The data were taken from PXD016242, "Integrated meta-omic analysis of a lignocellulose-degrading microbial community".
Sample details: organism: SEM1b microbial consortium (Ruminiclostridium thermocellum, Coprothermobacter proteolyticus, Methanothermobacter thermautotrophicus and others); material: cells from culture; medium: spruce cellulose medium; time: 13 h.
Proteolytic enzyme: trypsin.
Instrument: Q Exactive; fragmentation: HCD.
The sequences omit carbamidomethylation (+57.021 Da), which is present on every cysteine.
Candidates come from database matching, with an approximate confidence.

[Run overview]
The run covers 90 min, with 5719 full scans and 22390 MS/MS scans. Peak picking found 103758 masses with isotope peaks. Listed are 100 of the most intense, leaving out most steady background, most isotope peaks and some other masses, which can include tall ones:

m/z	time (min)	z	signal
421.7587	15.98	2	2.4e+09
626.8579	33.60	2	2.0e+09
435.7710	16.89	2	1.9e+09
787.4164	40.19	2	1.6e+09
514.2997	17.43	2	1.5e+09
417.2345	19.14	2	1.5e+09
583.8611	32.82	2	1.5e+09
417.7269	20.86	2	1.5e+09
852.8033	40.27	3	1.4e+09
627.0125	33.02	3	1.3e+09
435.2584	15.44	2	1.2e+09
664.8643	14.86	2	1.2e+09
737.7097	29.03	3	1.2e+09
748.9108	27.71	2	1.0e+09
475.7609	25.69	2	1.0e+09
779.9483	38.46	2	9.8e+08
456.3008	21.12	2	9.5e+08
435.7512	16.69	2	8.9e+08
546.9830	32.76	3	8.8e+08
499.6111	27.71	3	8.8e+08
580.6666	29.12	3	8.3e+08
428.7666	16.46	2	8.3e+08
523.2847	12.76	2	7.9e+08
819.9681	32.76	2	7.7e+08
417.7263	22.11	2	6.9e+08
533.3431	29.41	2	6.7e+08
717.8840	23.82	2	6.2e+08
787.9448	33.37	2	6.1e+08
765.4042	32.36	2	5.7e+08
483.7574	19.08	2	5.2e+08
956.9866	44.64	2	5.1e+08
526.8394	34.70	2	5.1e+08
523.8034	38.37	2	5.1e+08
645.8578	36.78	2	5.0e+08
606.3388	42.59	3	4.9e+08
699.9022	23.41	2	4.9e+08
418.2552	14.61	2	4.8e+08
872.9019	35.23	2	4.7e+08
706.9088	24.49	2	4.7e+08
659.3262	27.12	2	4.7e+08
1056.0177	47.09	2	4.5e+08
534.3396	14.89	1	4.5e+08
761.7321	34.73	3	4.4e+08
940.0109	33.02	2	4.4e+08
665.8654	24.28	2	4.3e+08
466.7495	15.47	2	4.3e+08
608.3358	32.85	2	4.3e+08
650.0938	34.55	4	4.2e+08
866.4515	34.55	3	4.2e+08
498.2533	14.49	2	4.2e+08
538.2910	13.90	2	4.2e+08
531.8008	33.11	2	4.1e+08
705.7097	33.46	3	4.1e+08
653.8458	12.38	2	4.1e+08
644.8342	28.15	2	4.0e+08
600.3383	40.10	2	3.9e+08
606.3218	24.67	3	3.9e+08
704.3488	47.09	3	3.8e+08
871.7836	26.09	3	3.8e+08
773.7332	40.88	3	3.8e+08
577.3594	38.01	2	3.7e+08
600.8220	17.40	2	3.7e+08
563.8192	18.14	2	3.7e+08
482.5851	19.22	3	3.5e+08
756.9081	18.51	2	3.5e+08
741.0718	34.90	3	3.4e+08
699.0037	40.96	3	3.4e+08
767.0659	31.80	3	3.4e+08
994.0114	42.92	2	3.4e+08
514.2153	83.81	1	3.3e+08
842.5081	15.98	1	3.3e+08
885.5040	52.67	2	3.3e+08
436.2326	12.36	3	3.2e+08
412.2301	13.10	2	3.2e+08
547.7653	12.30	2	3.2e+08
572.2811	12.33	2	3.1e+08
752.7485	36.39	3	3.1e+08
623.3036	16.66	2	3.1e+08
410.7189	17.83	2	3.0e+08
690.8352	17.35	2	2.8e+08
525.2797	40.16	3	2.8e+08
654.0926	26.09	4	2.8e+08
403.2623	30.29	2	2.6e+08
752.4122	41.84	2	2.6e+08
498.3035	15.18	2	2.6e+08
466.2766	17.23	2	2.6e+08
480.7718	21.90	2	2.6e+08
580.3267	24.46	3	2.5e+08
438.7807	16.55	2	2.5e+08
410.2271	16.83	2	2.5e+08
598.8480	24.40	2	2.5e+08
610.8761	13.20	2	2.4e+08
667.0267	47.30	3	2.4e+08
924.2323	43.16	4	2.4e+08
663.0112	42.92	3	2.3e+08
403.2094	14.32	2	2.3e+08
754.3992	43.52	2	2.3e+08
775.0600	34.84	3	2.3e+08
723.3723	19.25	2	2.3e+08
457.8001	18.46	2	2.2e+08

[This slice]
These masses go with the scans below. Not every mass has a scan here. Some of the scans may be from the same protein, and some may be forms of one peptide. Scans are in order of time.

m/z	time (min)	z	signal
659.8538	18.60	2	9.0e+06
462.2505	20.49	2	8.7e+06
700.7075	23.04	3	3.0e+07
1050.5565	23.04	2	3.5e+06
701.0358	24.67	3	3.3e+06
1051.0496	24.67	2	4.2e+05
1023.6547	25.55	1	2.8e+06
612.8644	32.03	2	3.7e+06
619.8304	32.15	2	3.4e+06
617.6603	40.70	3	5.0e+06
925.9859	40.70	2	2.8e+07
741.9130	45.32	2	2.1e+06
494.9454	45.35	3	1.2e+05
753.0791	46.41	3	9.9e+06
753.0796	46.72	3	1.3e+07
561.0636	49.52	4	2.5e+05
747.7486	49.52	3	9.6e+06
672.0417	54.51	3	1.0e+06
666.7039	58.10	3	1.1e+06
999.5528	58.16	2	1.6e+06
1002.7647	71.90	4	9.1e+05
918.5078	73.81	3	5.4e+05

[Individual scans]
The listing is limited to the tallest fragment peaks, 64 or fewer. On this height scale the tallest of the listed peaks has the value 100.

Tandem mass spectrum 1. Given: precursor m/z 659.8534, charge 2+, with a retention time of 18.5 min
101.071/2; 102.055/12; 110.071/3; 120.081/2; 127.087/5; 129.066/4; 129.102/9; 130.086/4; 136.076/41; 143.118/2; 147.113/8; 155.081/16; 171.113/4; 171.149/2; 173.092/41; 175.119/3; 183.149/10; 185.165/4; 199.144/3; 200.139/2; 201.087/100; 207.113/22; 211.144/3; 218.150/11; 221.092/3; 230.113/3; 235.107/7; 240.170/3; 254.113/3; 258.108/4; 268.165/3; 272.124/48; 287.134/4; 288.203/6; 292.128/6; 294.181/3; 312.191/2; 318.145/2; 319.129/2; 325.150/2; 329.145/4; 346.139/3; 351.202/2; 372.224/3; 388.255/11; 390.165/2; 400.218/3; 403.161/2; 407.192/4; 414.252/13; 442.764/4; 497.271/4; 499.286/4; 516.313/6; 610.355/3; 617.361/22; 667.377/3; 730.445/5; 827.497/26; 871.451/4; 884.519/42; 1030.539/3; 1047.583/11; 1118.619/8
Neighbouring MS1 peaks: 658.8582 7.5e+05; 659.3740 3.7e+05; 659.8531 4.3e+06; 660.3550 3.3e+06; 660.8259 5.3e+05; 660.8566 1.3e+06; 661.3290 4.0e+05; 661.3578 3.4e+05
Fragment annotation: 101.071 imm. Q; 102.055 imm. E; 127.087 internal GP-CO; 129.102 y(1)-H2O+; 130.086 y(1)-NH3+; 136.076 imm. Y; 143.118 internal GL-CO; 147.113 y(1)+; 155.081 internal GP; 171.113 internal GL; 173.092 a(2)+; 183.149 internal PI-CO; 200.139 y(2)-H2O+; 201.087 b(2)+; 207.113 internal AY-CO; 211.144 internal PI; 218.150 y(2)+; 221.092 internal YG; 230.113 internal TQ; 235.107 internal AY; 254.113 b(3)-H2O+; 268.165 internal GPI; 272.124 b(3)+; 287.134 internal TQG; 292.128 internal AYG; 294.181 internal PIT-H2O; 312.191 internal PIT; 318.145 internal YGP; 388.255 y(4)+; 400.218 internal ITQG; 414.252 y(8)++; 442.764 y(9)++; 497.271 internal PITQG; 499.286 y(5)-NH3+; 516.313 y(5)+; 610.355 internal PITQGL; 617.361 y(6)+; 730.445 y(7)+; 827.497 y(8)+; 884.519 y(9)+; 1047.583 y(10)+; 1118.619 y(11)+
ID: AEAYGPITQGLAK
Posterior probability: 0.99
Protein: Phosphate acetyltransferase (pta, L7VJK4, Thermoclostridium stercorarium)

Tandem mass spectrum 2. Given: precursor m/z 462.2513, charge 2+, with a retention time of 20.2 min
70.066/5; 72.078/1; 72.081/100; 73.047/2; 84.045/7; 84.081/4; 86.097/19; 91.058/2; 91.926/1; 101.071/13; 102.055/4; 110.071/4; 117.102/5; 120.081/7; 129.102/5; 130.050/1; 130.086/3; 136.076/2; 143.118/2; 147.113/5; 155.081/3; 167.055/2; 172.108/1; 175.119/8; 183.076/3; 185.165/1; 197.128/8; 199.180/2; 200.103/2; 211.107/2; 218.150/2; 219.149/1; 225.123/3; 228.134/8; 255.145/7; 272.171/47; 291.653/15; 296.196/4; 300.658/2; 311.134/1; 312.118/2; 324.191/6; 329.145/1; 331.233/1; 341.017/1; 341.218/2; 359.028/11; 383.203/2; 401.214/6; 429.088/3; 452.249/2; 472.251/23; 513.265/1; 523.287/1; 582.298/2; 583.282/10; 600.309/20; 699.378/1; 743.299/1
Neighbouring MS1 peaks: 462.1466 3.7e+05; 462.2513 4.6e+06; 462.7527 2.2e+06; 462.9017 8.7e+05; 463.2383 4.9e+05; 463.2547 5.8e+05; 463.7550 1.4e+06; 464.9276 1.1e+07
Fragment annotation: 70.066 imm. P; 72.081 imm. V; 84.045 a(1)+; 86.097 imm. L/I; 101.071 imm. Q; 102.055 imm. E; 172.108 internal QA-CO; 175.119 y(1)+; 197.128 a(2)+; 200.103 internal QA; 225.123 b(2)+; 228.134 internal VQ; 255.145 y(2)-NH3+; 272.171 y(2)+; 291.653 y(5)-H2O++; 296.196 a(3)+; 300.658 y(5)++; 311.134 internal QAE-H2O; 324.191 b(3)+; 329.145 internal QAE; 341.218 internal LVQ; 383.203 y(3)-H2O+; 401.214 y(3)+; 452.249 b(4)+; 472.251 y(4)+; 523.287 b(5)+; 582.298 y(5)-H2O+; 583.282 y(5)-NH3+; 600.309 y(5)+; 699.378 y(6)+
ID: [Gln->pyro-Glu]-QLVQAEPR
Posterior probability: 0.99
Protein: Phosphate acetyltransferase (pta, L7VJK4, Thermoclostridium stercorarium)

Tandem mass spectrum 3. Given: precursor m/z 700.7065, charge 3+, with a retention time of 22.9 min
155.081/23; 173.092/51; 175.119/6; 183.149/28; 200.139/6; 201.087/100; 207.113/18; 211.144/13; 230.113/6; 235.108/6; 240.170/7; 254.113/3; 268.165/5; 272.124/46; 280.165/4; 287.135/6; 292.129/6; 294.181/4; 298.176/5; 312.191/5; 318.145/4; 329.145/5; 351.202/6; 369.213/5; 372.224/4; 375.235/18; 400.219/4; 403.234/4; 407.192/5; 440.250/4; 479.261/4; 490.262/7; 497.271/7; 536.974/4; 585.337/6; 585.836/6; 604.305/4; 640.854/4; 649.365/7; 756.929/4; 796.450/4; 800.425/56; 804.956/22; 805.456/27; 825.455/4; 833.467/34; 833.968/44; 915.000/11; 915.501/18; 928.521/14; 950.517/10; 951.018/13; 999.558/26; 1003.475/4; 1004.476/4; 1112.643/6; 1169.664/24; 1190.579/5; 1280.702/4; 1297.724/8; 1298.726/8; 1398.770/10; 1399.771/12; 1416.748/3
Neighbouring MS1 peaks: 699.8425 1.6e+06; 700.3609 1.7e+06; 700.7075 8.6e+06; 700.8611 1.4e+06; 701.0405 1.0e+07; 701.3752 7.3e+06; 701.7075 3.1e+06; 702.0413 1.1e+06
Compared with scan 1, this peptide measures about 781.41 Da heavier. Recurring here: scan 1's b(2)+ and b(3)+. Moved by the same mass: scan 1's y(1)+ to 928.521 (y(8)+ here), y(2)+ to 999.558 (y(9)+ here), y(4)+ to 1169.664 (y(11)+ here), y(5)+ to 1297.724 (y(12)+ here), y(6)+ to 1398.770 (y(13)+ here).
Fragment annotation: 155.081 internal GP; 173.092 a(2)+; 175.119 y(1)+; 183.149 internal PI-CO; 200.139 internal AK; 201.087 b(2)+; 207.113 internal AY-CO; 211.144 internal PI; 230.113 internal TQ; 235.108 internal AY; 254.113 b(3)-H2O+; 268.165 internal GPI; 272.124 b(3)+; 287.135 internal TQG; 292.129 internal AYG; 294.181 internal PIT-H2O; 312.191 internal PIT; 318.145 internal YGP; 329.145 internal VND; 369.213 internal GPIT; 375.235 y(3)+; 400.219 internal ITQG; 440.250 internal PITQ; 490.262 y(4)+; 497.271 internal PITQG; 585.337 y(11)++; 585.836 y(11)++ M+1; 604.305 y(5)+; 640.854 y(12)-NH3++; 649.365 y(12)++; 796.450 y(15)-NH3++; 800.425 y(7)+; 804.956 y(15)++; 805.456 y(15)++ M+1; 833.467 y(16)++; 833.968 y(16)++ M+1; 915.000 y(17)++; 915.501 y(17)++ M+1; 928.521 y(8)+; 950.517 y(18)++; 951.018 y(18)++ M+1; 999.558 y(9)+; 1112.643 y(10)+; 1169.664 y(11)+; 1280.702 y(12)-NH3+; 1297.724 y(12)+; 1298.726 y(12)+ M+1; 1398.770 y(13)+; 1399.771 y(13)+ M+1
ID: AEAYGPITQGLAKPVNDLSR
Posterior probability: 0.99
Protein: Phosphate acetyltransferase (pta, L7VJK4, Thermoclostridium stercorarium)

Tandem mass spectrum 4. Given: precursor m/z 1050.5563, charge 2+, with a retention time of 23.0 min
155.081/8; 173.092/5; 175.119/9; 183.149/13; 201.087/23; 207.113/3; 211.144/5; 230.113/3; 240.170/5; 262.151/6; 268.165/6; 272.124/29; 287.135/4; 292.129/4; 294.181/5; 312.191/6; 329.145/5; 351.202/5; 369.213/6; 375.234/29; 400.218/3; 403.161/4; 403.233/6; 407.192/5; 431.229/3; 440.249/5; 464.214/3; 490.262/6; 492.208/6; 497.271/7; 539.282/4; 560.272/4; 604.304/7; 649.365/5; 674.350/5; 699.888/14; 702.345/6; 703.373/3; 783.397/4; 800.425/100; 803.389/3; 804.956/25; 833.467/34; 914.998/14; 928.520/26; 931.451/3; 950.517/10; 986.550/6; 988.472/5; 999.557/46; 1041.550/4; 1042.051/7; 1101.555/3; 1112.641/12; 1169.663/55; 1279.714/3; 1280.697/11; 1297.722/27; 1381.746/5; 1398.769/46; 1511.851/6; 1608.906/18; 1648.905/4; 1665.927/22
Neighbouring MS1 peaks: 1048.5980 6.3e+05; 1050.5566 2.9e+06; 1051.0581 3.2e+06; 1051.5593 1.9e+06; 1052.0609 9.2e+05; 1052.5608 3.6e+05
The same neutral mass as scan 3, in a different charge state and at about the same time. The peaks in common include that scan's y(11)+, y(12)+, y(12)++, y(13)+, y(15)++, y(16)++, y(17)++ and y(18)++.
Fragment annotation: 155.081 internal GP; 173.092 a(2)+; 175.119 y(1)+; 183.149 internal PI-CO; 201.087 b(2)+; 211.144 internal PI; 230.113 internal TQ; 262.151 y(2)+; 268.165 internal GPI; 272.124 b(3)+; 287.135 internal TQG; 292.129 internal AYG; 294.181 internal PIT-H2O; 312.191 internal PIT; 329.145 internal VND; 369.213 internal GPIT; 375.234 y(3)+; 400.218 internal ITQG; 431.229 internal YGPI; 440.249 internal PITQ; 464.214 a(5)+; 490.262 y(4)+; 492.208 b(5)+; 497.271 internal PITQG; 539.282 internal PVNDL; 604.304 y(5)+; 649.365 y(12)++; 674.350 a(7)+; 699.888 y(13)++; 702.345 b(7)+; 703.373 y(6)+; 783.397 y(7)-NH3+; 800.425 y(7)+; 803.389 b(8)+; 804.956 y(15)++; 833.467 y(16)++; 914.998 y(17)++; 928.520 y(8)+; 931.451 b(9)+; 950.517 y(18)++; 988.472 b(10)+; 999.557 y(9)+; 1041.550 parent-H2O++; 1042.051 parent-NH3++; 1101.555 b(11)+; 1112.641 y(10)+; 1169.663 y(11)+; 1279.714 y(12)-H2O+; 1280.697 y(12)-NH3+; 1297.722 y(12)+; 1381.746 y(13)-NH3+; 1398.769 y(13)+; 1511.851 y(14)+; 1608.906 y(15)+; 1648.905 y(16)-NH3+; 1665.927 y(16)+
ID: AEAYGPITQGLAKPVNDLSR
Posterior probability: 0.99
Protein: Phosphate acetyltransferase (pta, L7VJK4, Thermoclostridium stercorarium)

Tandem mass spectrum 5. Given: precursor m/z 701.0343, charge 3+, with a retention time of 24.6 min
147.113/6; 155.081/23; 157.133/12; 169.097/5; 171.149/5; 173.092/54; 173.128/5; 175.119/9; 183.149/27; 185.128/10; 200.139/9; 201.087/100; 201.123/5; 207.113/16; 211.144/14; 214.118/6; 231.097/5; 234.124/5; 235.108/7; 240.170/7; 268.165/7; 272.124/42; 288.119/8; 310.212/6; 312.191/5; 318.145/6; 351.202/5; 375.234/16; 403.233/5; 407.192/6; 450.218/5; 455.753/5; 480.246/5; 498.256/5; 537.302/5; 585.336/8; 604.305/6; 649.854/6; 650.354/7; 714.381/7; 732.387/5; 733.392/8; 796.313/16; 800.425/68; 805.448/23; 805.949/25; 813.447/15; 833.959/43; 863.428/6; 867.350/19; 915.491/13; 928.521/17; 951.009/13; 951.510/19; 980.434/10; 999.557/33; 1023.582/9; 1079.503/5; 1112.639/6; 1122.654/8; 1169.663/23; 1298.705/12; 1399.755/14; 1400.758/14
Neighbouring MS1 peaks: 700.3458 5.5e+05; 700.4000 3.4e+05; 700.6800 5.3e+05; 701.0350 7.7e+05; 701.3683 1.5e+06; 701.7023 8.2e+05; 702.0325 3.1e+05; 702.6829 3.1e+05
Against scan 4, the neutral mass is about 0.98 Da heavier. Shared peaks include that scan's y(1)+, y(3)+, y(5)+, y(7)+, y(8)+, y(9)+, y(10)+ and y(11)+. Shifted by that mass, divided by the ion's charge: that scan's y(12)+ to 1298.705, y(12)++ to 649.854, y(13)+ to 1399.755, y(15)++ to 805.448, y(16)++ to 833.959.
Fragment annotation: 155.081 internal GP; 157.133 internal LA-CO; 173.092 a(2)+; 173.128 internal LS-CO; 175.119 y(1)+; 183.149 internal PI-CO; 185.128 internal LA; 200.139 internal AK; 201.087 b(2)+; 201.123 internal LS; 207.113 internal AY-CO; 211.144 internal PI; 214.118 internal VN; 231.097 internal TQ[Deamidated]; 235.108 internal AY; 268.165 internal GPI; 272.124 b(3)+; 288.119 internal TQ[Deamidated]G; 312.191 internal PIT; 318.145 internal YGP; 375.234 y(3)+; 455.753 y(8)-H2O++; 498.256 internal PITQ[Deamidated]G; 585.336 y(11)++; 604.305 y(5)+; 649.854 y(12)++; 650.354 y(12)++ M+1; 800.425 y(7)+; 805.448 y(15)++; 805.949 y(15)++ M+1; 833.959 y(16)++; 915.491 y(17)++; 928.521 y(8)+; 951.009 y(18)++; 951.510 y(18)++ M+1; 999.557 y(9)+; 1112.639 y(10)+; 1169.663 y(11)+; 1298.705 y(12)+; 1399.755 y(13)+; 1400.758 y(13)+ M+1
ID: AEAYGPITQ[Deamidated]GLAKPVNDLSR
Posterior probability: 0.99
Protein: Phosphate acetyltransferase (pta, L7VJK4, Thermoclostridium stercorarium)

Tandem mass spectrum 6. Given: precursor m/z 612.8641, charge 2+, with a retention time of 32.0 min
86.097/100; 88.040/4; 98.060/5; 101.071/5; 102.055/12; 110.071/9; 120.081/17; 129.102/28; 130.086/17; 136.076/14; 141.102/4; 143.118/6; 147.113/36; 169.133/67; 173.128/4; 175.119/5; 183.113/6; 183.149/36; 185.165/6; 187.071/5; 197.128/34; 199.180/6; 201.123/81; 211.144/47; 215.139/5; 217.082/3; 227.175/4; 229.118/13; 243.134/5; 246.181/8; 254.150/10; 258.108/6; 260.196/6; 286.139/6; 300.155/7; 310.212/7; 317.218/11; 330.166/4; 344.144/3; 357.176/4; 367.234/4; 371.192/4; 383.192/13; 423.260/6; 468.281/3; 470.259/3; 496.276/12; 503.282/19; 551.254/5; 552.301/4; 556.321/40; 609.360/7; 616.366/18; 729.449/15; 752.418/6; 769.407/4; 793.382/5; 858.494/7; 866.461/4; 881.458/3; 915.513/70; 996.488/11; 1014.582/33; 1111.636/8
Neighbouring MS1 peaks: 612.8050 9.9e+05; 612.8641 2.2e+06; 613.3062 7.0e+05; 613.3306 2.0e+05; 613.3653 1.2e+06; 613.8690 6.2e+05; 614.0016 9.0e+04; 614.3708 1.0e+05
Fragment annotation: 86.097 imm. L/I; 102.055 imm. E; 129.102 y(1)-H2O+; 130.086 y(1)-NH3+; 147.113 y(1)+; 169.133 internal PV-CO; 183.149 a(2)+; 187.071 internal GE; 197.128 internal PV; 199.180 internal II-CO; 211.144 b(2)+; 215.139 internal EI-CO; 227.175 internal II; 243.134 internal EI; 246.181 y(2)+; 254.150 internal PVG; 258.108 internal GEA; 286.139 internal VGE; 300.155 internal GEI; 310.212 b(3)+; 317.218 y(3)+; 357.176 internal GEAV; 367.234 b(4)+; 371.192 internal IGEA; 383.192 internal PVGE; 468.281 a(5)+; 496.276 b(5)+; 503.282 y(5)+; 556.321 y(11)++; 609.360 b(6)+; 616.366 y(6)+; 729.449 y(7)+; 858.494 y(8)+; 915.513 y(9)+; 1014.582 y(10)+; 1111.636 y(11)+
ID: LPVGEIIGEAVK
Posterior probability: 0.99
Protein: Oligopeptide transport ATP-binding protein AppF (appF1, L7VI92, Thermoclostridium stercorarium)

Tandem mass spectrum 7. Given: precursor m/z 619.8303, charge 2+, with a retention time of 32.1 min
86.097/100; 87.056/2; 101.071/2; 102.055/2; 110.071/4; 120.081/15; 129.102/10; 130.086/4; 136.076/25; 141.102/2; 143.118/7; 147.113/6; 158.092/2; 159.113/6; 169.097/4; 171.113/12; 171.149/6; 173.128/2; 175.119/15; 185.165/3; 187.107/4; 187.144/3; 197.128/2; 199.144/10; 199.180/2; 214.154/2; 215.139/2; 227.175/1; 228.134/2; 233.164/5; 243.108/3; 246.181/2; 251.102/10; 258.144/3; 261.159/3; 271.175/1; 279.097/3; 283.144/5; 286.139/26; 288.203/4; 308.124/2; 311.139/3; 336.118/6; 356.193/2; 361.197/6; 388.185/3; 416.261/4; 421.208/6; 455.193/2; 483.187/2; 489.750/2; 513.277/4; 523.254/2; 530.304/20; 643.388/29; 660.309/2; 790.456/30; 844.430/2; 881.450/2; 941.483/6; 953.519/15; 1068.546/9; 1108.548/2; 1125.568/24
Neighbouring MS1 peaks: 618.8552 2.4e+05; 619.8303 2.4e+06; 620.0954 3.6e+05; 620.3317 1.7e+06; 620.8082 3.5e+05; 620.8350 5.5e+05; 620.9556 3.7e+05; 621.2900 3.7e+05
Fragment annotation: 86.097 imm. L/I; 87.056 imm. N; 101.071 imm. Q; 120.081 imm. F; 136.076 imm. Y; 143.118 a(2)+; 158.092 y(1)-NH3+; 171.113 b(2)+; 175.119 y(1)+; 228.134 internal IN; 233.164 internal FI-CO; 243.108 internal NQ; 251.102 internal DY-CO; 258.144 a(3)+; 261.159 internal FI; 271.175 y(2)-NH3+; 279.097 internal DY; 283.144 internal YF-CO; 286.139 b(3)+; 288.203 y(2)+; 311.139 internal YF; 336.118 internal GDY; 356.193 internal INQ; 416.261 y(3)+; 483.187 internal GDYF; 513.277 y(4)-NH3+; 530.304 y(4)+; 643.388 y(5)+; 790.456 y(6)+; 953.519 y(7)+; 1068.546 y(8)+; 1108.548 y(9)-NH3+; 1125.568 y(9)+
ID: IGDYFINQLR
Posterior probability: 0.99
Protein: 4-aminobutyrate aminotransferase (COPRO5265_1072, B5Y9D6, Coprothermobacter proteolyticus)

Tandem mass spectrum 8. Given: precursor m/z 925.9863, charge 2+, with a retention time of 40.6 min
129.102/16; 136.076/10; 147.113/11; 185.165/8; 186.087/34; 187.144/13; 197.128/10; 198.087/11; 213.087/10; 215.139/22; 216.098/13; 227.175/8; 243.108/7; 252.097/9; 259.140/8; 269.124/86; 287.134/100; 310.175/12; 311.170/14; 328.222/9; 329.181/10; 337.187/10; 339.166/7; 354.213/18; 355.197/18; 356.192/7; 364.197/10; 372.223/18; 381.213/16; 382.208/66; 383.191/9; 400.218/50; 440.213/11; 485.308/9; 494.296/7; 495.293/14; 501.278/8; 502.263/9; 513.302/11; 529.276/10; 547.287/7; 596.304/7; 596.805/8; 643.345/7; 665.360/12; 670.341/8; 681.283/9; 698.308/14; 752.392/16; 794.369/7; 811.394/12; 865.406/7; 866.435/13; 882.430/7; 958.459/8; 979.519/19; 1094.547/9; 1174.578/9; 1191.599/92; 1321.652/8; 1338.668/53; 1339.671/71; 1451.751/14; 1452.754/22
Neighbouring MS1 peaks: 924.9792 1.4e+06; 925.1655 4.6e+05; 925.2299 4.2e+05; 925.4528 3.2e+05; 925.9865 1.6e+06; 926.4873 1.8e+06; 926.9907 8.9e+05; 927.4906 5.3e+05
Fragment annotation: 129.102 y(1)-H2O+; 136.076 imm. Y; 147.113 y(1)+; 186.087 b(2)+; 187.144 internal TL-CO; 197.128 internal TL-H2O; 198.087 internal NT-H2O; 213.087 internal PD; 215.139 internal TL; 216.098 internal NT; 227.175 internal LI; 259.140 a(3)+; 269.124 b(3)-H2O+; 287.134 b(3)+; 310.175 y(2)+; 311.170 internal NTL-H2O; 328.222 internal TLI; 329.181 internal NTL; 356.192 internal GNIA; 372.223 a(4)+; 381.213 y(3)+; 382.208 b(4)-H2O+; 383.191 b(4)-NH3+; 400.218 b(4)+; 440.213 internal PDLN; 485.308 a(5)+; 494.296 y(4)+; 495.293 b(5)-H2O+; 513.302 b(5)+; 596.304 y(11)++; 596.805 y(11)++ M+1; 643.345 b(6)-NH3+; 665.360 y(6)+; 752.392 y(7)+; 866.435 y(8)+; 979.519 y(9)+; 1094.547 y(10)+; 1174.578 y(11)-NH3+; 1191.599 y(11)+; 1321.652 y(12)-NH3+; 1338.668 y(12)+; 1339.671 b(13)-H2O+; 1451.751 y(13)+; 1452.754 b(14)-H2O+
ID: ANTLIFPDLNSGNIAYK
Posterior probability: 0.99
Protein: Phosphate acetyltransferase (pta, L7VJK4, Thermoclostridium stercorarium)

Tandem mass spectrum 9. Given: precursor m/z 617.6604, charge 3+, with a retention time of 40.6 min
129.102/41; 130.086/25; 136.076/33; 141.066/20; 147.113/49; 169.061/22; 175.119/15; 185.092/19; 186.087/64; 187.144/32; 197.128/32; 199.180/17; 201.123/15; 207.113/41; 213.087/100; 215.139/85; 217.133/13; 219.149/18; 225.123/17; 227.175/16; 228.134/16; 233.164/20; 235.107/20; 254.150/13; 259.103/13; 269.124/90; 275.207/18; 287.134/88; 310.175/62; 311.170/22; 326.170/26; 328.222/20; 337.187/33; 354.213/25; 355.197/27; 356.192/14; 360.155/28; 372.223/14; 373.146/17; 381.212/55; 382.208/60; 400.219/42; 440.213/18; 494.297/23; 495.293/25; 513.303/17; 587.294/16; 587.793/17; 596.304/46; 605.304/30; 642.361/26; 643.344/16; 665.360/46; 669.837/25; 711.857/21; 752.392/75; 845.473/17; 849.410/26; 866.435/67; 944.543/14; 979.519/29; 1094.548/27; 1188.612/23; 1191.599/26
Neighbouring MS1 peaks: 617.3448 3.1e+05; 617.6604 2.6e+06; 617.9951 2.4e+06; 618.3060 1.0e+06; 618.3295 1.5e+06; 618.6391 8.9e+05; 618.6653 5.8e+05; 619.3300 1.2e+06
The same neutral mass as scan 8, in a different charge state and at about the same time. The peaks in common include that scan's y(4)+, y(6)+, y(7)+, y(8)+, y(9)+, y(10)+, y(11)+ and y(11)++.
Fragment annotation: 129.102 y(1)-H2O+; 130.086 y(1)-NH3+; 136.076 imm. Y; 147.113 y(1)+; 169.061 b(2)-NH3+; 185.092 internal PD-CO; 186.087 b(2)+; 187.144 internal TL-CO; 197.128 internal TL-H2O; 199.180 internal LI-CO; 207.113 internal AY-CO; 213.087 internal PD; 215.139 internal TL; 227.175 internal LI; 228.134 internal LN; 235.107 internal AY; 259.103 internal NSG; 269.124 b(3)-H2O+; 287.134 b(3)+; 310.175 y(2)+; 326.170 internal PDL; 328.222 internal TLI; 356.192 internal GNIA; 360.155 internal FPD; 372.223 a(4)+; 373.146 internal NSGN; 381.212 y(3)+; 382.208 b(4)-H2O+; 400.219 b(4)+; 440.213 internal PDLN; 494.297 y(4)+; 495.293 b(5)-H2O+; 513.303 b(5)+; 587.294 y(11)-H2O++; 587.793 y(11)-NH3++; 596.304 y(11)++; 642.361 b(6)-H2O+; 643.344 b(6)-NH3+; 665.360 y(6)+; 669.837 y(12)++; 752.392 y(7)+; 849.410 y(8)-NH3+; 866.435 y(8)+; 979.519 y(9)+; 1094.548 y(10)+; 1191.599 y(11)+
ID: ANTLIFPDLNSGNIAYK
Posterior probability: 0.99
Protein: Phosphate acetyltransferase (pta, L7VJK4, Thermoclostridium stercorarium)

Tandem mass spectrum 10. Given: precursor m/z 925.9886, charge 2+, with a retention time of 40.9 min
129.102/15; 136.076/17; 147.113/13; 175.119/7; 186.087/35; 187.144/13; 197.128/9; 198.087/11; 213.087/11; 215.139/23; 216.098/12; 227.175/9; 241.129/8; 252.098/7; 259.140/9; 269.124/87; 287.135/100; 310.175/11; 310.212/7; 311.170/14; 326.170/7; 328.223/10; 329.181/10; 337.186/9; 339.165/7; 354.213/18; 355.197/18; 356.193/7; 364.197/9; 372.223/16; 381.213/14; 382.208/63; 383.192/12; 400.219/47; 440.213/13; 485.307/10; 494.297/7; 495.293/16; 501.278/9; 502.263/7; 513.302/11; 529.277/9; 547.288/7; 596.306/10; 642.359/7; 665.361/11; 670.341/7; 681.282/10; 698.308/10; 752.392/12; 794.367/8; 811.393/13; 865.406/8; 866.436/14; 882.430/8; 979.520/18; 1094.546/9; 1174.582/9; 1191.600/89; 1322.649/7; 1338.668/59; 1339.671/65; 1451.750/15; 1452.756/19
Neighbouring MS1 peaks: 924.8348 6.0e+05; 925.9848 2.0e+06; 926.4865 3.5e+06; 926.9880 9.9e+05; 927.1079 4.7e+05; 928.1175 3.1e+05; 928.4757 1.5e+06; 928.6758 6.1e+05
Same neutral mass as scan 9, in a different charge state and at about the same time. Shared peaks include scan 9's y(4)+, y(6)+, y(7)+, y(8)+, y(9)+, y(10)+, y(11)+ and y(11)++.
Fragment annotation: 129.102 y(1)-H2O+; 136.076 imm. Y; 147.113 y(1)+; 186.087 b(2)+; 187.144 internal TL-CO; 197.128 internal TL-H2O; 198.087 internal NT-H2O; 213.087 internal PD; 215.139 internal TL; 216.098 internal NT; 227.175 internal LI; 259.140 a(3)+; 269.124 b(3)-H2O+; 287.135 b(3)+; 310.175 y(2)+; 310.212 internal TLI-H2O; 311.170 internal NTL-H2O; 326.170 internal PDL; 328.223 internal TLI; 329.181 internal NTL; 356.193 internal GNIA; 372.223 a(4)+; 381.213 y(3)+; 382.208 b(4)-H2O+; 383.192 b(4)-NH3+; 400.219 b(4)+; 440.213 internal PDLN; 485.307 a(5)+; 494.297 y(4)+; 495.293 b(5)-H2O+; 513.302 b(5)+; 596.306 y(11)++; 642.359 b(6)-H2O+; 665.361 y(6)+; 752.392 y(7)+; 866.436 y(8)+; 979.520 y(9)+; 1094.546 y(10)+; 1174.582 y(11)-NH3+; 1191.600 y(11)+; 1338.668 y(12)+; 1339.671 b(13)-H2O+; 1451.750 y(13)+; 1452.756 b(14)-H2O+
ID: ANTLIFPDLNSGNIAYK
Posterior probability: 0.99
Protein: Phosphate acetyltransferase (pta, L7VJK4, Thermoclostridium stercorarium)

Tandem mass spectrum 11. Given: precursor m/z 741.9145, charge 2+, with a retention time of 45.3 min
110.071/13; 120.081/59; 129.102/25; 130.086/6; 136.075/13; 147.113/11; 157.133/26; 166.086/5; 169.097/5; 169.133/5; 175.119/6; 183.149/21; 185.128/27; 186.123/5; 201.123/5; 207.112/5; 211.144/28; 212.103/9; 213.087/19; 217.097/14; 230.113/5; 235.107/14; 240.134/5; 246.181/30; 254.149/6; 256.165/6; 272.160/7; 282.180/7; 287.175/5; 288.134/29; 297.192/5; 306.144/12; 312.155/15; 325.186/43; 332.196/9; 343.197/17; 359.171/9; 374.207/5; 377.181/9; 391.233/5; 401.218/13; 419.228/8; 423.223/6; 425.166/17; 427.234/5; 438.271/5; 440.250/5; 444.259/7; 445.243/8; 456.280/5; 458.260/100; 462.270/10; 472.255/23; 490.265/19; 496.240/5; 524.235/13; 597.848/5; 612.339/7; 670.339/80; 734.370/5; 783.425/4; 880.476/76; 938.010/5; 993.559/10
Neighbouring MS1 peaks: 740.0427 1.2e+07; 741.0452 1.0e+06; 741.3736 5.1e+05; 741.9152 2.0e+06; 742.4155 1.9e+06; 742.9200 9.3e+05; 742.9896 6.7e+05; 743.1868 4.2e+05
Fragment annotation: 120.081 imm. F; 129.102 y(1)-H2O+; 130.086 y(1)-NH3+; 147.113 y(1)+; 157.133 a(2)+; 183.149 internal IP-CO; 185.128 b(2)+; 207.112 internal FS-CO; 211.144 internal IP; 213.087 internal PD; 217.097 internal FS-H2O; 235.107 internal FS; 246.181 y(2)+; 254.149 internal SAI-H2O; 272.160 internal SAI; 282.180 internal AIP; 288.134 internal FSA-H2O; 306.144 internal FSA; 312.155 internal PDV; 332.196 b(3)+; 343.197 y(3)-H2O+; 391.233 a(4)+; 401.218 b(4)-H2O+; 419.228 b(4)+; 423.223 internal PIPD; 425.166 internal PDPD; 440.250 y(4)-H2O+; 458.260 y(4)+; 462.270 a(5)+; 472.255 b(5)-H2O+; 490.265 b(5)+; 524.235 internal PDPDV; 670.339 y(6)+; 783.425 y(7)+; 880.476 y(8)+; 993.559 y(9)+
ID: ALFSAIPIPDPDVK
Posterior probability: 0.99
Protein: Oligopeptide transport ATP-binding protein AppF (appF1, L7VI92, Thermoclostridium stercorarium)

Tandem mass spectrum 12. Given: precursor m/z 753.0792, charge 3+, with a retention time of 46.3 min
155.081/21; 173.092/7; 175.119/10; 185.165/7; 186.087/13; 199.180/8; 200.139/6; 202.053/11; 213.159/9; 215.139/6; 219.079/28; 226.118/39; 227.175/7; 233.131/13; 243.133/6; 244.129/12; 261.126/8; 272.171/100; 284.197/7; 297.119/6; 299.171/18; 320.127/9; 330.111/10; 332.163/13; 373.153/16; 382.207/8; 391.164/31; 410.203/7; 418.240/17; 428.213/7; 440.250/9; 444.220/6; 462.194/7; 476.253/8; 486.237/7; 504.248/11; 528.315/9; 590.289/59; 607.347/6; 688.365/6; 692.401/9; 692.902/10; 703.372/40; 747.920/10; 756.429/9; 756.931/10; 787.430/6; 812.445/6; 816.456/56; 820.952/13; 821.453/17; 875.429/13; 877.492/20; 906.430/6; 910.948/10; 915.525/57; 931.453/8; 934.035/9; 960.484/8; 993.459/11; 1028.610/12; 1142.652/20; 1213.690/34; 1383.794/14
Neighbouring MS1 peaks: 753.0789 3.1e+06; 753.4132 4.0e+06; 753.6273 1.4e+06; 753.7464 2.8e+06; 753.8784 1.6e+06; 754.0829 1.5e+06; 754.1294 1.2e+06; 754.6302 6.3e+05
Fragment annotation: 155.081 b(2)-H2O+; 173.092 b(2)+; 185.165 internal LV-CO; 186.087 internal QG; 199.180 internal IL-CO; 213.159 internal LV; 215.139 internal LE-CO; 219.079 internal AM[Oxidation]; 226.118 b(3)-H2O+; 227.175 internal IL; 233.131 internal M[Oxidation]I-CO; 243.133 internal LE; 244.129 b(3)+; 261.126 internal M[Oxidation]I; 299.171 internal QGI; 320.127 internal TAM[Oxidation]; 332.163 internal AM[Oxidation]I; 373.153 b(4)-H2O+; 391.164 b(4)+; 418.240 y(3)+; 428.213 internal LEQG; 440.250 b(5)-CH4SO+; 476.253 a(5)+; 486.237 b(5)-H2O+; 504.248 b(5)+; 590.289 y(5)+; 607.347 y(11)++; 692.401 y(13)++; 692.902 y(13)++ M+1; 747.920 y(14)-NH3++; 756.429 y(14)++; 756.931 y(14)++ M+1; 812.445 y(15)-NH3++; 820.952 y(15)++; 821.453 y(15)++ M+1; 877.492 y(16)++; 915.525 y(8)+; 931.453 b(9)+; 934.035 y(17)++; 1028.610 y(9)+; 1142.652 y(10)+; 1213.690 y(11)+; 1383.794 y(13)+
ID: ATAM[Oxidation]ILEQGIANIILVGDRDK
Posterior probability: 0.95
Protein: Phosphate acetyltransferase (pta, L7VJK4, Thermoclostridium stercorarium)

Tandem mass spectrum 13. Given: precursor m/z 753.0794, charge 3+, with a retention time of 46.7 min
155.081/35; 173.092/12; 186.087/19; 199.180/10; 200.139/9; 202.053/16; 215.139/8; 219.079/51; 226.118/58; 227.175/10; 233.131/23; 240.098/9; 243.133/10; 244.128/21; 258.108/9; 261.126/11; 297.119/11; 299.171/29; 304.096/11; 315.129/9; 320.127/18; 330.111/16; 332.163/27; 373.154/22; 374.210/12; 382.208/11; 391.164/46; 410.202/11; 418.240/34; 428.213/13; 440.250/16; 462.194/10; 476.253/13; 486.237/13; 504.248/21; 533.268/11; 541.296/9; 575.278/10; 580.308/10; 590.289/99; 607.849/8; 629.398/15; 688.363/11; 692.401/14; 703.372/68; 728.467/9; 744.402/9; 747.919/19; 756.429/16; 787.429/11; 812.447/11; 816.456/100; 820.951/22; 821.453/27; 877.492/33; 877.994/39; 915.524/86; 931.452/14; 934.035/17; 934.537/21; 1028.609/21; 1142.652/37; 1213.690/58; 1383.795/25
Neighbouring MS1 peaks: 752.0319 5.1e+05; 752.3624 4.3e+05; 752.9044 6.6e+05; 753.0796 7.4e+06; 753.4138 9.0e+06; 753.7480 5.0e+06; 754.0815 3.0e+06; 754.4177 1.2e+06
The same precursor as scan 12 and at about the same time. Recurring here: scan 12's y(10)+, y(11)+, y(13)+, y(13)++, y(14)++, y(15)++, y(16)++ and y(17)++.
Fragment annotation: 155.081 b(2)-H2O+; 173.092 b(2)+; 186.087 internal QG; 199.180 internal IL-CO; 215.139 internal LE-CO; 219.079 internal AM[Oxidation]; 226.118 b(3)-H2O+; 227.175 internal IL; 233.131 internal M[Oxidation]I-CO; 240.098 internal EQ-H2O; 243.133 internal LE; 244.128 b(3)+; 258.108 internal EQ; 261.126 internal M[Oxidation]I; 297.119 internal EQG-H2O; 299.171 internal QGI; 315.129 internal EQG; 320.127 internal TAM[Oxidation]; 332.163 internal AM[Oxidation]I; 373.154 b(4)-H2O+; 374.210 internal M[Oxidation]IL; 391.164 b(4)+; 418.240 y(3)+; 428.213 internal LEQG; 440.250 b(5)-CH4SO+; 476.253 a(5)+; 486.237 b(5)-H2O+; 504.248 b(5)+; 533.268 y(4)+; 590.289 y(5)+; 692.401 y(13)++; 747.919 y(14)-NH3++; 756.429 y(14)++; 820.951 y(15)++; 821.453 y(15)++ M+1; 877.492 y(16)++; 877.994 y(16)++ M+1; 915.524 y(8)+; 931.452 b(9)+; 934.035 y(17)++; 934.537 y(17)++ M+1; 1028.609 y(9)+; 1142.652 y(10)+; 1213.690 y(11)+; 1383.795 y(13)+
ID: ATAM[Oxidation]ILEQGIANIILVGDRDK
Posterior probability: 0.95
Protein: Phosphate acetyltransferase (pta, L7VJK4, Thermoclostridium stercorarium)

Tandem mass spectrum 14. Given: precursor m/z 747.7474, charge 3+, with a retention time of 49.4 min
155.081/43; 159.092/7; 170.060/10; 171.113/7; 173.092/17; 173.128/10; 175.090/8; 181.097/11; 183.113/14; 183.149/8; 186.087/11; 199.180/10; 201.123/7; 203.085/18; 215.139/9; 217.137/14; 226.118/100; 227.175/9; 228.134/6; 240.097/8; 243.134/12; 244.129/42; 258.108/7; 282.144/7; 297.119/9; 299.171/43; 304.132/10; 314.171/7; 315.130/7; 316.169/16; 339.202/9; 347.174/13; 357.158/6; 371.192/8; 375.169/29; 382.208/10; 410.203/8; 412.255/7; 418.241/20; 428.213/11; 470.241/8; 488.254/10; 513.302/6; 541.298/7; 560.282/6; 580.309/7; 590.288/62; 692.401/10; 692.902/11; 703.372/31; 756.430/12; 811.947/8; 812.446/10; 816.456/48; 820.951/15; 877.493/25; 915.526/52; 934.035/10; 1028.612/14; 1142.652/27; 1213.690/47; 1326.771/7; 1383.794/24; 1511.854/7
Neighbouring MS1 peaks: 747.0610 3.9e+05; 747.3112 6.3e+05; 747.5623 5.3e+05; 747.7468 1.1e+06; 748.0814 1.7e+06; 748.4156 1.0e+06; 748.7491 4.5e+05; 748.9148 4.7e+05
Against scan 12, this peptide measures about 16.00 Da lighter. Recurring here: scan 12's y(10)+, y(11)+, y(13)+, y(13)++, y(14)++, y(15)++, y(16)++ and y(17)++. Shifted by that mass: that scan's b(4)+ to 375.169, b(5)+ to 488.254.
Fragment annotation: 155.081 b(2)-H2O+; 171.113 internal GI; 173.092 b(2)+; 175.090 internal AM-CO; 186.087 internal QG; 199.180 internal IL-CO; 203.085 internal AM; 215.139 internal LE-CO; 226.118 b(3)-H2O+; 227.175 internal IL; 228.134 internal NI; 240.097 internal EQ-H2O; 243.134 internal LE; 244.129 b(3)+; 258.108 internal EQ; 297.119 internal EQG-H2O; 299.171 internal QGI; 304.132 internal TAM; 315.130 internal EQG; 316.169 internal AMI; 347.174 a(4)+; 357.158 b(4)-H2O+; 371.192 internal LEQ; 375.169 b(4)+; 412.255 internal IANI; 418.241 y(3)+; 428.213 internal LEQG; 470.241 b(5)-H2O+; 488.254 b(5)+; 590.288 y(5)+; 692.401 y(13)++; 692.902 y(13)++ M+1; 756.430 y(14)++; 811.947 y(15)-H2O++; 812.446 y(15)-NH3++; 820.951 y(15)++; 877.493 y(16)++; 915.526 y(8)+; 934.035 y(17)++; 1028.612 y(9)+; 1142.652 y(10)+; 1213.690 y(11)+; 1326.771 y(12)+; 1383.794 y(13)+; 1511.854 y(14)+
ID: ATAMILEQGIANIILVGDRDK
Posterior probability: 0.98
Protein: Phosphate acetyltransferase (pta, L7VJK4, Thermoclostridium stercorarium)

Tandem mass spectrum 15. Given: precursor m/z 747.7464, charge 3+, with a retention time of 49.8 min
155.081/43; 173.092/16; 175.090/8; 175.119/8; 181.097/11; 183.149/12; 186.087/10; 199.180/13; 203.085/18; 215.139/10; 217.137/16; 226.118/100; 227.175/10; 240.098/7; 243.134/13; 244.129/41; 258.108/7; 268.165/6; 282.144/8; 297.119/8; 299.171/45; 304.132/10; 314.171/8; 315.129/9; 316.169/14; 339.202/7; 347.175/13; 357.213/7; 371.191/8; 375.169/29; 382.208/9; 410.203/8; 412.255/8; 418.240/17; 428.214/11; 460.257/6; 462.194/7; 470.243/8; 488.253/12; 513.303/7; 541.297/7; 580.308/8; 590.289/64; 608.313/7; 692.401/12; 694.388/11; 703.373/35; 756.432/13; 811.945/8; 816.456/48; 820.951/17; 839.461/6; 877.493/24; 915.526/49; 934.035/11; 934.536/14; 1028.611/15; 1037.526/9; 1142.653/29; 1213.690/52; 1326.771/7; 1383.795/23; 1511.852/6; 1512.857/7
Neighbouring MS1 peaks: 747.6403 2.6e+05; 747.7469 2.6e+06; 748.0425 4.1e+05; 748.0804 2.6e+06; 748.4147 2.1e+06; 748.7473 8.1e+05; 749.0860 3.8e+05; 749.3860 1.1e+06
The same precursor as scan 14 and at about the same time. Recurring here: scan 14's y(12)+, y(13)+, y(13)++, y(14)+, y(14)++, y(15)++, y(16)++ and y(17)++.
Fragment annotation: 155.081 b(2)-H2O+; 173.092 b(2)+; 175.090 internal AM-CO; 186.087 internal QG; 199.180 internal IL-CO; 203.085 internal AM; 215.139 internal LE-CO; 226.118 b(3)-H2O+; 227.175 internal IL; 240.098 internal EQ-H2O; 243.134 internal LE; 244.129 b(3)+; 258.108 internal EQ; 297.119 internal EQG-H2O; 299.171 internal QGI; 304.132 internal TAM; 315.129 internal EQG; 316.169 internal AMI; 347.175 a(4)+; 371.191 internal LEQ; 375.169 b(4)+; 412.255 internal IANI; 418.240 y(3)+; 428.214 internal LEQG; 460.257 a(5)+; 470.243 b(5)-H2O+; 488.253 b(5)+; 590.289 y(5)+; 692.401 y(13)++; 756.432 y(14)++; 811.945 y(15)-H2O++; 820.951 y(15)++; 877.493 y(16)++; 915.526 y(8)+; 934.035 y(17)++; 934.536 y(17)++ M+1; 1028.611 y(9)+; 1142.653 y(10)+; 1213.690 y(11)+; 1326.771 y(12)+; 1383.795 y(13)+; 1511.852 y(14)+; 1512.857 y(14)+ M+1
ID: ATAMILEQGIANIILVGDRDK
Posterior probability: 0.95
Protein: Phosphate acetyltransferase (pta, L7VJK4, Thermoclostridium stercorarium)

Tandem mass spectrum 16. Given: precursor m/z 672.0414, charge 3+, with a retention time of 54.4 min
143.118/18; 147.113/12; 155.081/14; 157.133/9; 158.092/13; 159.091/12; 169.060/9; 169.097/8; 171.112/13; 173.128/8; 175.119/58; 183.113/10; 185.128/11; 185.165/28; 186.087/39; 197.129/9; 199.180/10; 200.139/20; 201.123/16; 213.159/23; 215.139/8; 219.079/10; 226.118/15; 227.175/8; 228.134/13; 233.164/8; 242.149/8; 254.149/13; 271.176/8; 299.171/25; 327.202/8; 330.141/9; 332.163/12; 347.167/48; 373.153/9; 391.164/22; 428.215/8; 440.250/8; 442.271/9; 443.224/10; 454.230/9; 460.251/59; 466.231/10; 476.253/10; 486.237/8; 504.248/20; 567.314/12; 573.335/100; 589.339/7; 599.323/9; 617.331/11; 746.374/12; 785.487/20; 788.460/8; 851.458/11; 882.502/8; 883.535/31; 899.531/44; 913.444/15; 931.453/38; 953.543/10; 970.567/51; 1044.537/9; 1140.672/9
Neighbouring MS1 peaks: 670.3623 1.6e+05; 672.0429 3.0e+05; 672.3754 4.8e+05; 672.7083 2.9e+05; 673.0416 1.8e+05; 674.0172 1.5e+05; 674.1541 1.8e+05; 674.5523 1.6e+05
Relative to scan 12, the neutral mass is about 243.11 Da lighter. Shared peaks include that scan's b(4)+, b(5)+ and b(9)+. Shifted by that mass: scan 12's y(5)+ to 347.167 (y(3)+ here), y(9)+ to 785.487 (y(7)+ here), y(10)+ to 899.531 (y(8)+ here), y(11)+ to 970.567 (y(9)+ here), y(13)+ to 1140.672 (y(11)+ here).
Fragment annotation: 143.118 internal GI-CO; 155.081 b(2)-H2O+; 157.133 internal IA-CO; 158.092 y(1)-NH3+; 171.112 internal GI; 175.119 y(1)+; 185.128 internal IA; 185.165 internal LV-CO; 186.087 internal QG; 199.180 internal IL-CO; 200.139 internal NI-CO; 213.159 internal LV; 219.079 internal AM[Oxidation]; 226.118 b(3)-H2O+; 227.175 internal IL; 228.134 internal NI; 242.149 internal GIA; 299.171 internal QGI; 330.141 y(3)-NH3+; 332.163 internal AM[Oxidation]I; 347.167 y(3)+; 373.153 b(4)-H2O+; 391.164 b(4)+; 428.215 internal LEQG; 440.250 b(5)-CH4SO+; 476.253 a(5)+; 486.237 b(5)-H2O+; 504.248 b(5)+; 589.339 a(6)+; 599.323 b(6)-H2O+; 617.331 b(6)+; 746.374 b(7)+; 785.487 y(7)+; 882.502 y(8)-NH3+; 899.531 y(8)+; 913.444 b(9)-H2O+; 931.453 b(9)+; 953.543 y(9)-NH3+; 970.567 y(9)+; 1044.537 b(10)+; 1140.672 y(11)+
ID: ATAM[Oxidation]ILEQGIANIILVGDR
Posterior probability: 0.80
Runners-up: ATAM[Oxidation]ILEQGIANIIVLGDR (confidence 0.20)
These differ by one swap of neighbours.
Protein: Phosphate acetyltransferase (pta, L7VJK4, Thermoclostridium stercorarium), if the peptide is right

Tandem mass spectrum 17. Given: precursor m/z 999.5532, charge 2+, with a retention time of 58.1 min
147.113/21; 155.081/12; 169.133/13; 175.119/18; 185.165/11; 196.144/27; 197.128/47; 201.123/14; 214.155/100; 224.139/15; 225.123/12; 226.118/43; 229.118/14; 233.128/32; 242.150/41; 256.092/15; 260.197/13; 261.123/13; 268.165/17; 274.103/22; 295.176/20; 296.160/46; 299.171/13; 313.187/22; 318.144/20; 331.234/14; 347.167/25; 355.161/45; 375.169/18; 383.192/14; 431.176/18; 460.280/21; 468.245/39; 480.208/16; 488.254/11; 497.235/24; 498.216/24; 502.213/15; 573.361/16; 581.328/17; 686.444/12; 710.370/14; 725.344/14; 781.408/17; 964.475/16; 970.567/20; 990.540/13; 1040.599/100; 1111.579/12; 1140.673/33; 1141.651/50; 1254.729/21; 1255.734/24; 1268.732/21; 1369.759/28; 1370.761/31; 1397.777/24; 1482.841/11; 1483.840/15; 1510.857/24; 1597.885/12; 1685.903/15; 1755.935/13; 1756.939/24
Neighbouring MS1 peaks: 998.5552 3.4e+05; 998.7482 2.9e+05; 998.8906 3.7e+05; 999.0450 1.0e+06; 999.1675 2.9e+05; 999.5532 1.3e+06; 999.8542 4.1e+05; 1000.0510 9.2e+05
Against scan 15, this peptide measures about 243.13 Da lighter. Recurring here: that scan's b(4)+ and b(5)+. Shifted by that mass: that scan's y(3)+ to 175.119 (y(1)+ here), y(5)+ to 347.167 (y(3)+ here), y(11)+ to 970.567 (y(9)+ here), y(13)+ to 1140.673 (y(11)+ here), y(14)+ to 1268.732 (y(12)+ here).
Fragment annotation: 155.081 b(2)-H2O+; 175.119 y(1)+; 226.118 b(3)-H2O+; 347.167 y(3)+; 375.169 b(4)+; 488.254 b(5)+; 970.567 y(9)+; 1140.673 y(11)+; 1268.732 y(12)+; 1397.777 y(13)+; 1510.857 y(14)+
ID: ATAMILEQGIANIILVGDR
Posterior probability: 0.90
Protein: Phosphate acetyltransferase (pta, L7VJK4, Thermoclostridium stercorarium)
Likely interfering peptide: QIASDLDLTPQEIIEALK (2+), giving 147.113 y(1)+; 242.150 b(2)+; 260.197 y(2)+; 313.187 b(3)+; 331.234 y(3)+; 460.280 y(4)+; 573.361 y(5)+; 686.444 y(6)+; 1040.599 y(9)+; 1141.651 y(10)+; 1254.729 y(11)+; 1369.759 y(12)+; 1482.841 y(13)+; 1755.935 y(16)+

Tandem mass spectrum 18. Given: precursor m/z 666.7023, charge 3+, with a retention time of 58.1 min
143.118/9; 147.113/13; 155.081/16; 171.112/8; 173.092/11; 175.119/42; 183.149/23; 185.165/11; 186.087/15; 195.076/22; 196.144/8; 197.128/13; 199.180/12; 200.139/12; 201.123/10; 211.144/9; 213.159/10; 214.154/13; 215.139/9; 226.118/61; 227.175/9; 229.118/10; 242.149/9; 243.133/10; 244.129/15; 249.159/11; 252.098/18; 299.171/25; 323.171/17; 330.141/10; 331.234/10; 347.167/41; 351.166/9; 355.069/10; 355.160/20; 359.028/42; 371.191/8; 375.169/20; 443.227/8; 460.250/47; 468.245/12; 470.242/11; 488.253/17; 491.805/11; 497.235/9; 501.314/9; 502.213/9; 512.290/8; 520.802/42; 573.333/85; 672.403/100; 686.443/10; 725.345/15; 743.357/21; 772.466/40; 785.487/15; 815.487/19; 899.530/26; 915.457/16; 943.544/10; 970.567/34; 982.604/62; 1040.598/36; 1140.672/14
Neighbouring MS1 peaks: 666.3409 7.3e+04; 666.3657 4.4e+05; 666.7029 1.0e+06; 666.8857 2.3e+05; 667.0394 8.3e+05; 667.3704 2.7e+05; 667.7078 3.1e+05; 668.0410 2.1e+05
The same neutral mass as scan 17, in a different charge state and at about the same time. The peaks in common include that scan's b(4)+, b(5)+, y(1)+, y(3)+, y(9)+ and y(11)+.
Fragment annotation: 155.081 b(2)-H2O+; 173.092 b(2)+; 175.119 y(1)+; 226.118 b(3)-H2O+; 242.149 internal GIA; 244.129 b(3)+; 299.171 internal QGI; 330.141 y(3)-NH3+; 347.167 y(3)+; 371.191 internal LEQ; 375.169 b(4)+; 470.242 b(5)-H2O+; 488.253 b(5)+; 672.403 y(6)+; 785.487 y(7)+; 899.530 y(8)+; 915.457 b(9)+; 970.567 y(9)+; 1140.672 y(11)+
ID: ATAMILEQGIANIILVGDR
Posterior probability: 0.80
Runners-up: ATAMILEQGIANIIVLGDR (confidence 0.10)
These differ by one swap of neighbours.
Protein: Phosphate acetyltransferase (pta, L7VJK4, Thermoclostridium stercorarium), if the peptide is right

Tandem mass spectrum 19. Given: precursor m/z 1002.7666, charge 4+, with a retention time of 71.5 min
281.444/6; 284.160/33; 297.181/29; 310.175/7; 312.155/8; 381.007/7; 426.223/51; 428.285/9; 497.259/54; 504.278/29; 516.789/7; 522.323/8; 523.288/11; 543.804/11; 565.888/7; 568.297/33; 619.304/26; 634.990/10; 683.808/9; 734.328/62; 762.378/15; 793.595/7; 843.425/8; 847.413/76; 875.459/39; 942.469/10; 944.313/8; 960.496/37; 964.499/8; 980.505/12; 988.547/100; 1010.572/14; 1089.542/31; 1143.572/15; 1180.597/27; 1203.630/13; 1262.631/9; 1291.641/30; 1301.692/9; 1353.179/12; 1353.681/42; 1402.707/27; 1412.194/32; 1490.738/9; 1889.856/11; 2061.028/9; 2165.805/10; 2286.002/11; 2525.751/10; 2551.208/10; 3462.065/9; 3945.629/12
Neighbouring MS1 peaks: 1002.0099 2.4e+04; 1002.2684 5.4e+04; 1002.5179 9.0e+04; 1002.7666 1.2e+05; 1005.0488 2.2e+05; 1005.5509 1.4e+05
Fragment annotation: nothing assigned
ID: no confident match

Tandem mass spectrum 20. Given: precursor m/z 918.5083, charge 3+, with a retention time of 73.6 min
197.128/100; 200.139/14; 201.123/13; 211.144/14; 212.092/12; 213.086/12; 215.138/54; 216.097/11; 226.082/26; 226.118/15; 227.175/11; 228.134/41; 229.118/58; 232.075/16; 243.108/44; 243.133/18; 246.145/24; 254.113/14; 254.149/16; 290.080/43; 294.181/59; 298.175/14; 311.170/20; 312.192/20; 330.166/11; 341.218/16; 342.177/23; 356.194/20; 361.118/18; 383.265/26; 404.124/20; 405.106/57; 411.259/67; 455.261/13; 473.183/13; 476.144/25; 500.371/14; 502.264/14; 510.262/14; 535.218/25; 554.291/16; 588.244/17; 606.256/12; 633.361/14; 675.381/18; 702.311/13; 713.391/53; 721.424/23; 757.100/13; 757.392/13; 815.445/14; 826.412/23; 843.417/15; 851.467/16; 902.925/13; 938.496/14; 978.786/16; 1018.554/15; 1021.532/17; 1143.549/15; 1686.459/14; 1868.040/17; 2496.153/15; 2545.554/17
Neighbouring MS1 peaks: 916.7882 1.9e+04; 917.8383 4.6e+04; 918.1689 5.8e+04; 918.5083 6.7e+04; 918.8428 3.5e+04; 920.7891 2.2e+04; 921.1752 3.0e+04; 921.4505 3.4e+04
Fragment annotation: nothing assigned
ID: not identified

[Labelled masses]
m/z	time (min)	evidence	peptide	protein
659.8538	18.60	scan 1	AEAYGPITQGLAK	pta
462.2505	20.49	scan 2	[Gln->pyro-Glu]-QLVQAEPR	pta
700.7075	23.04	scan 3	AEAYGPITQGLAKPVNDLSR	pta
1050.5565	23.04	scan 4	AEAYGPITQGLAKPVNDLSR	pta
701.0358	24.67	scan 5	AEAYGPITQ[Deamidated]GLAKPVNDLSR	pta
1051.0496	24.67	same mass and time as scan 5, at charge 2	AEAYGPITQ[Deamidated]GLAKPVNDLSR	pta
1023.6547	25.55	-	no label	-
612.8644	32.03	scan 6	LPVGEIIGEAVK	appF1
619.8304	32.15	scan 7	IGDYFINQLR	4-aminobutyrate aminotransferase (B5Y9D6)
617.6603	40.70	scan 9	ANTLIFPDLNSGNIAYK	pta
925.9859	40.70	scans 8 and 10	ANTLIFPDLNSGNIAYK	pta
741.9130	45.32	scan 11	ALFSAIPIPDPDVK	appF1
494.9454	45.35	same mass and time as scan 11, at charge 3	ALFSAIPIPDPDVK	appF1
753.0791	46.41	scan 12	ATAM[Oxidation]ILEQGIANIILVGDRDK	pta
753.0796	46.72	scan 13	ATAM[Oxidation]ILEQGIANIILVGDRDK	pta
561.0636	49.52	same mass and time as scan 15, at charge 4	ATAMILEQGIANIILVGDRDK	pta
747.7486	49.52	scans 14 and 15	ATAMILEQGIANIILVGDRDK	pta
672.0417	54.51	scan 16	ATAM[Oxidation]ILEQGIANIILVGDR (uncertain)	pta, if the peptide is right
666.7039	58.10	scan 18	ATAMILEQGIANIILVGDR (uncertain)	pta, if the peptide is right
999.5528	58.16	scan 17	ATAMILEQGIANIILVGDR	pta
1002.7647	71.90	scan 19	no label	-
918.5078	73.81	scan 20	no label	-

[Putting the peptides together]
- Scans 1, 2, 3, 4, 5, 8, 9, 10, 12, 13, 14, 15 and 17: 6 peptides of Phosphate acetyltransferase (pta, L7VJK4, Thermoclostridium stercorarium). These scans cover residues 32-52, 196-203, 267-283 and 291-310 of its 330 residues. Scans 16 and 18 may belong here too.
- Scans 6 and 11: 2 peptides of Oligopeptide transport ATP-binding protein AppF (appF1, L7VI92, Thermoclostridium stercorarium). These scans cover residues 127-138 and 271-284 of its 344 residues.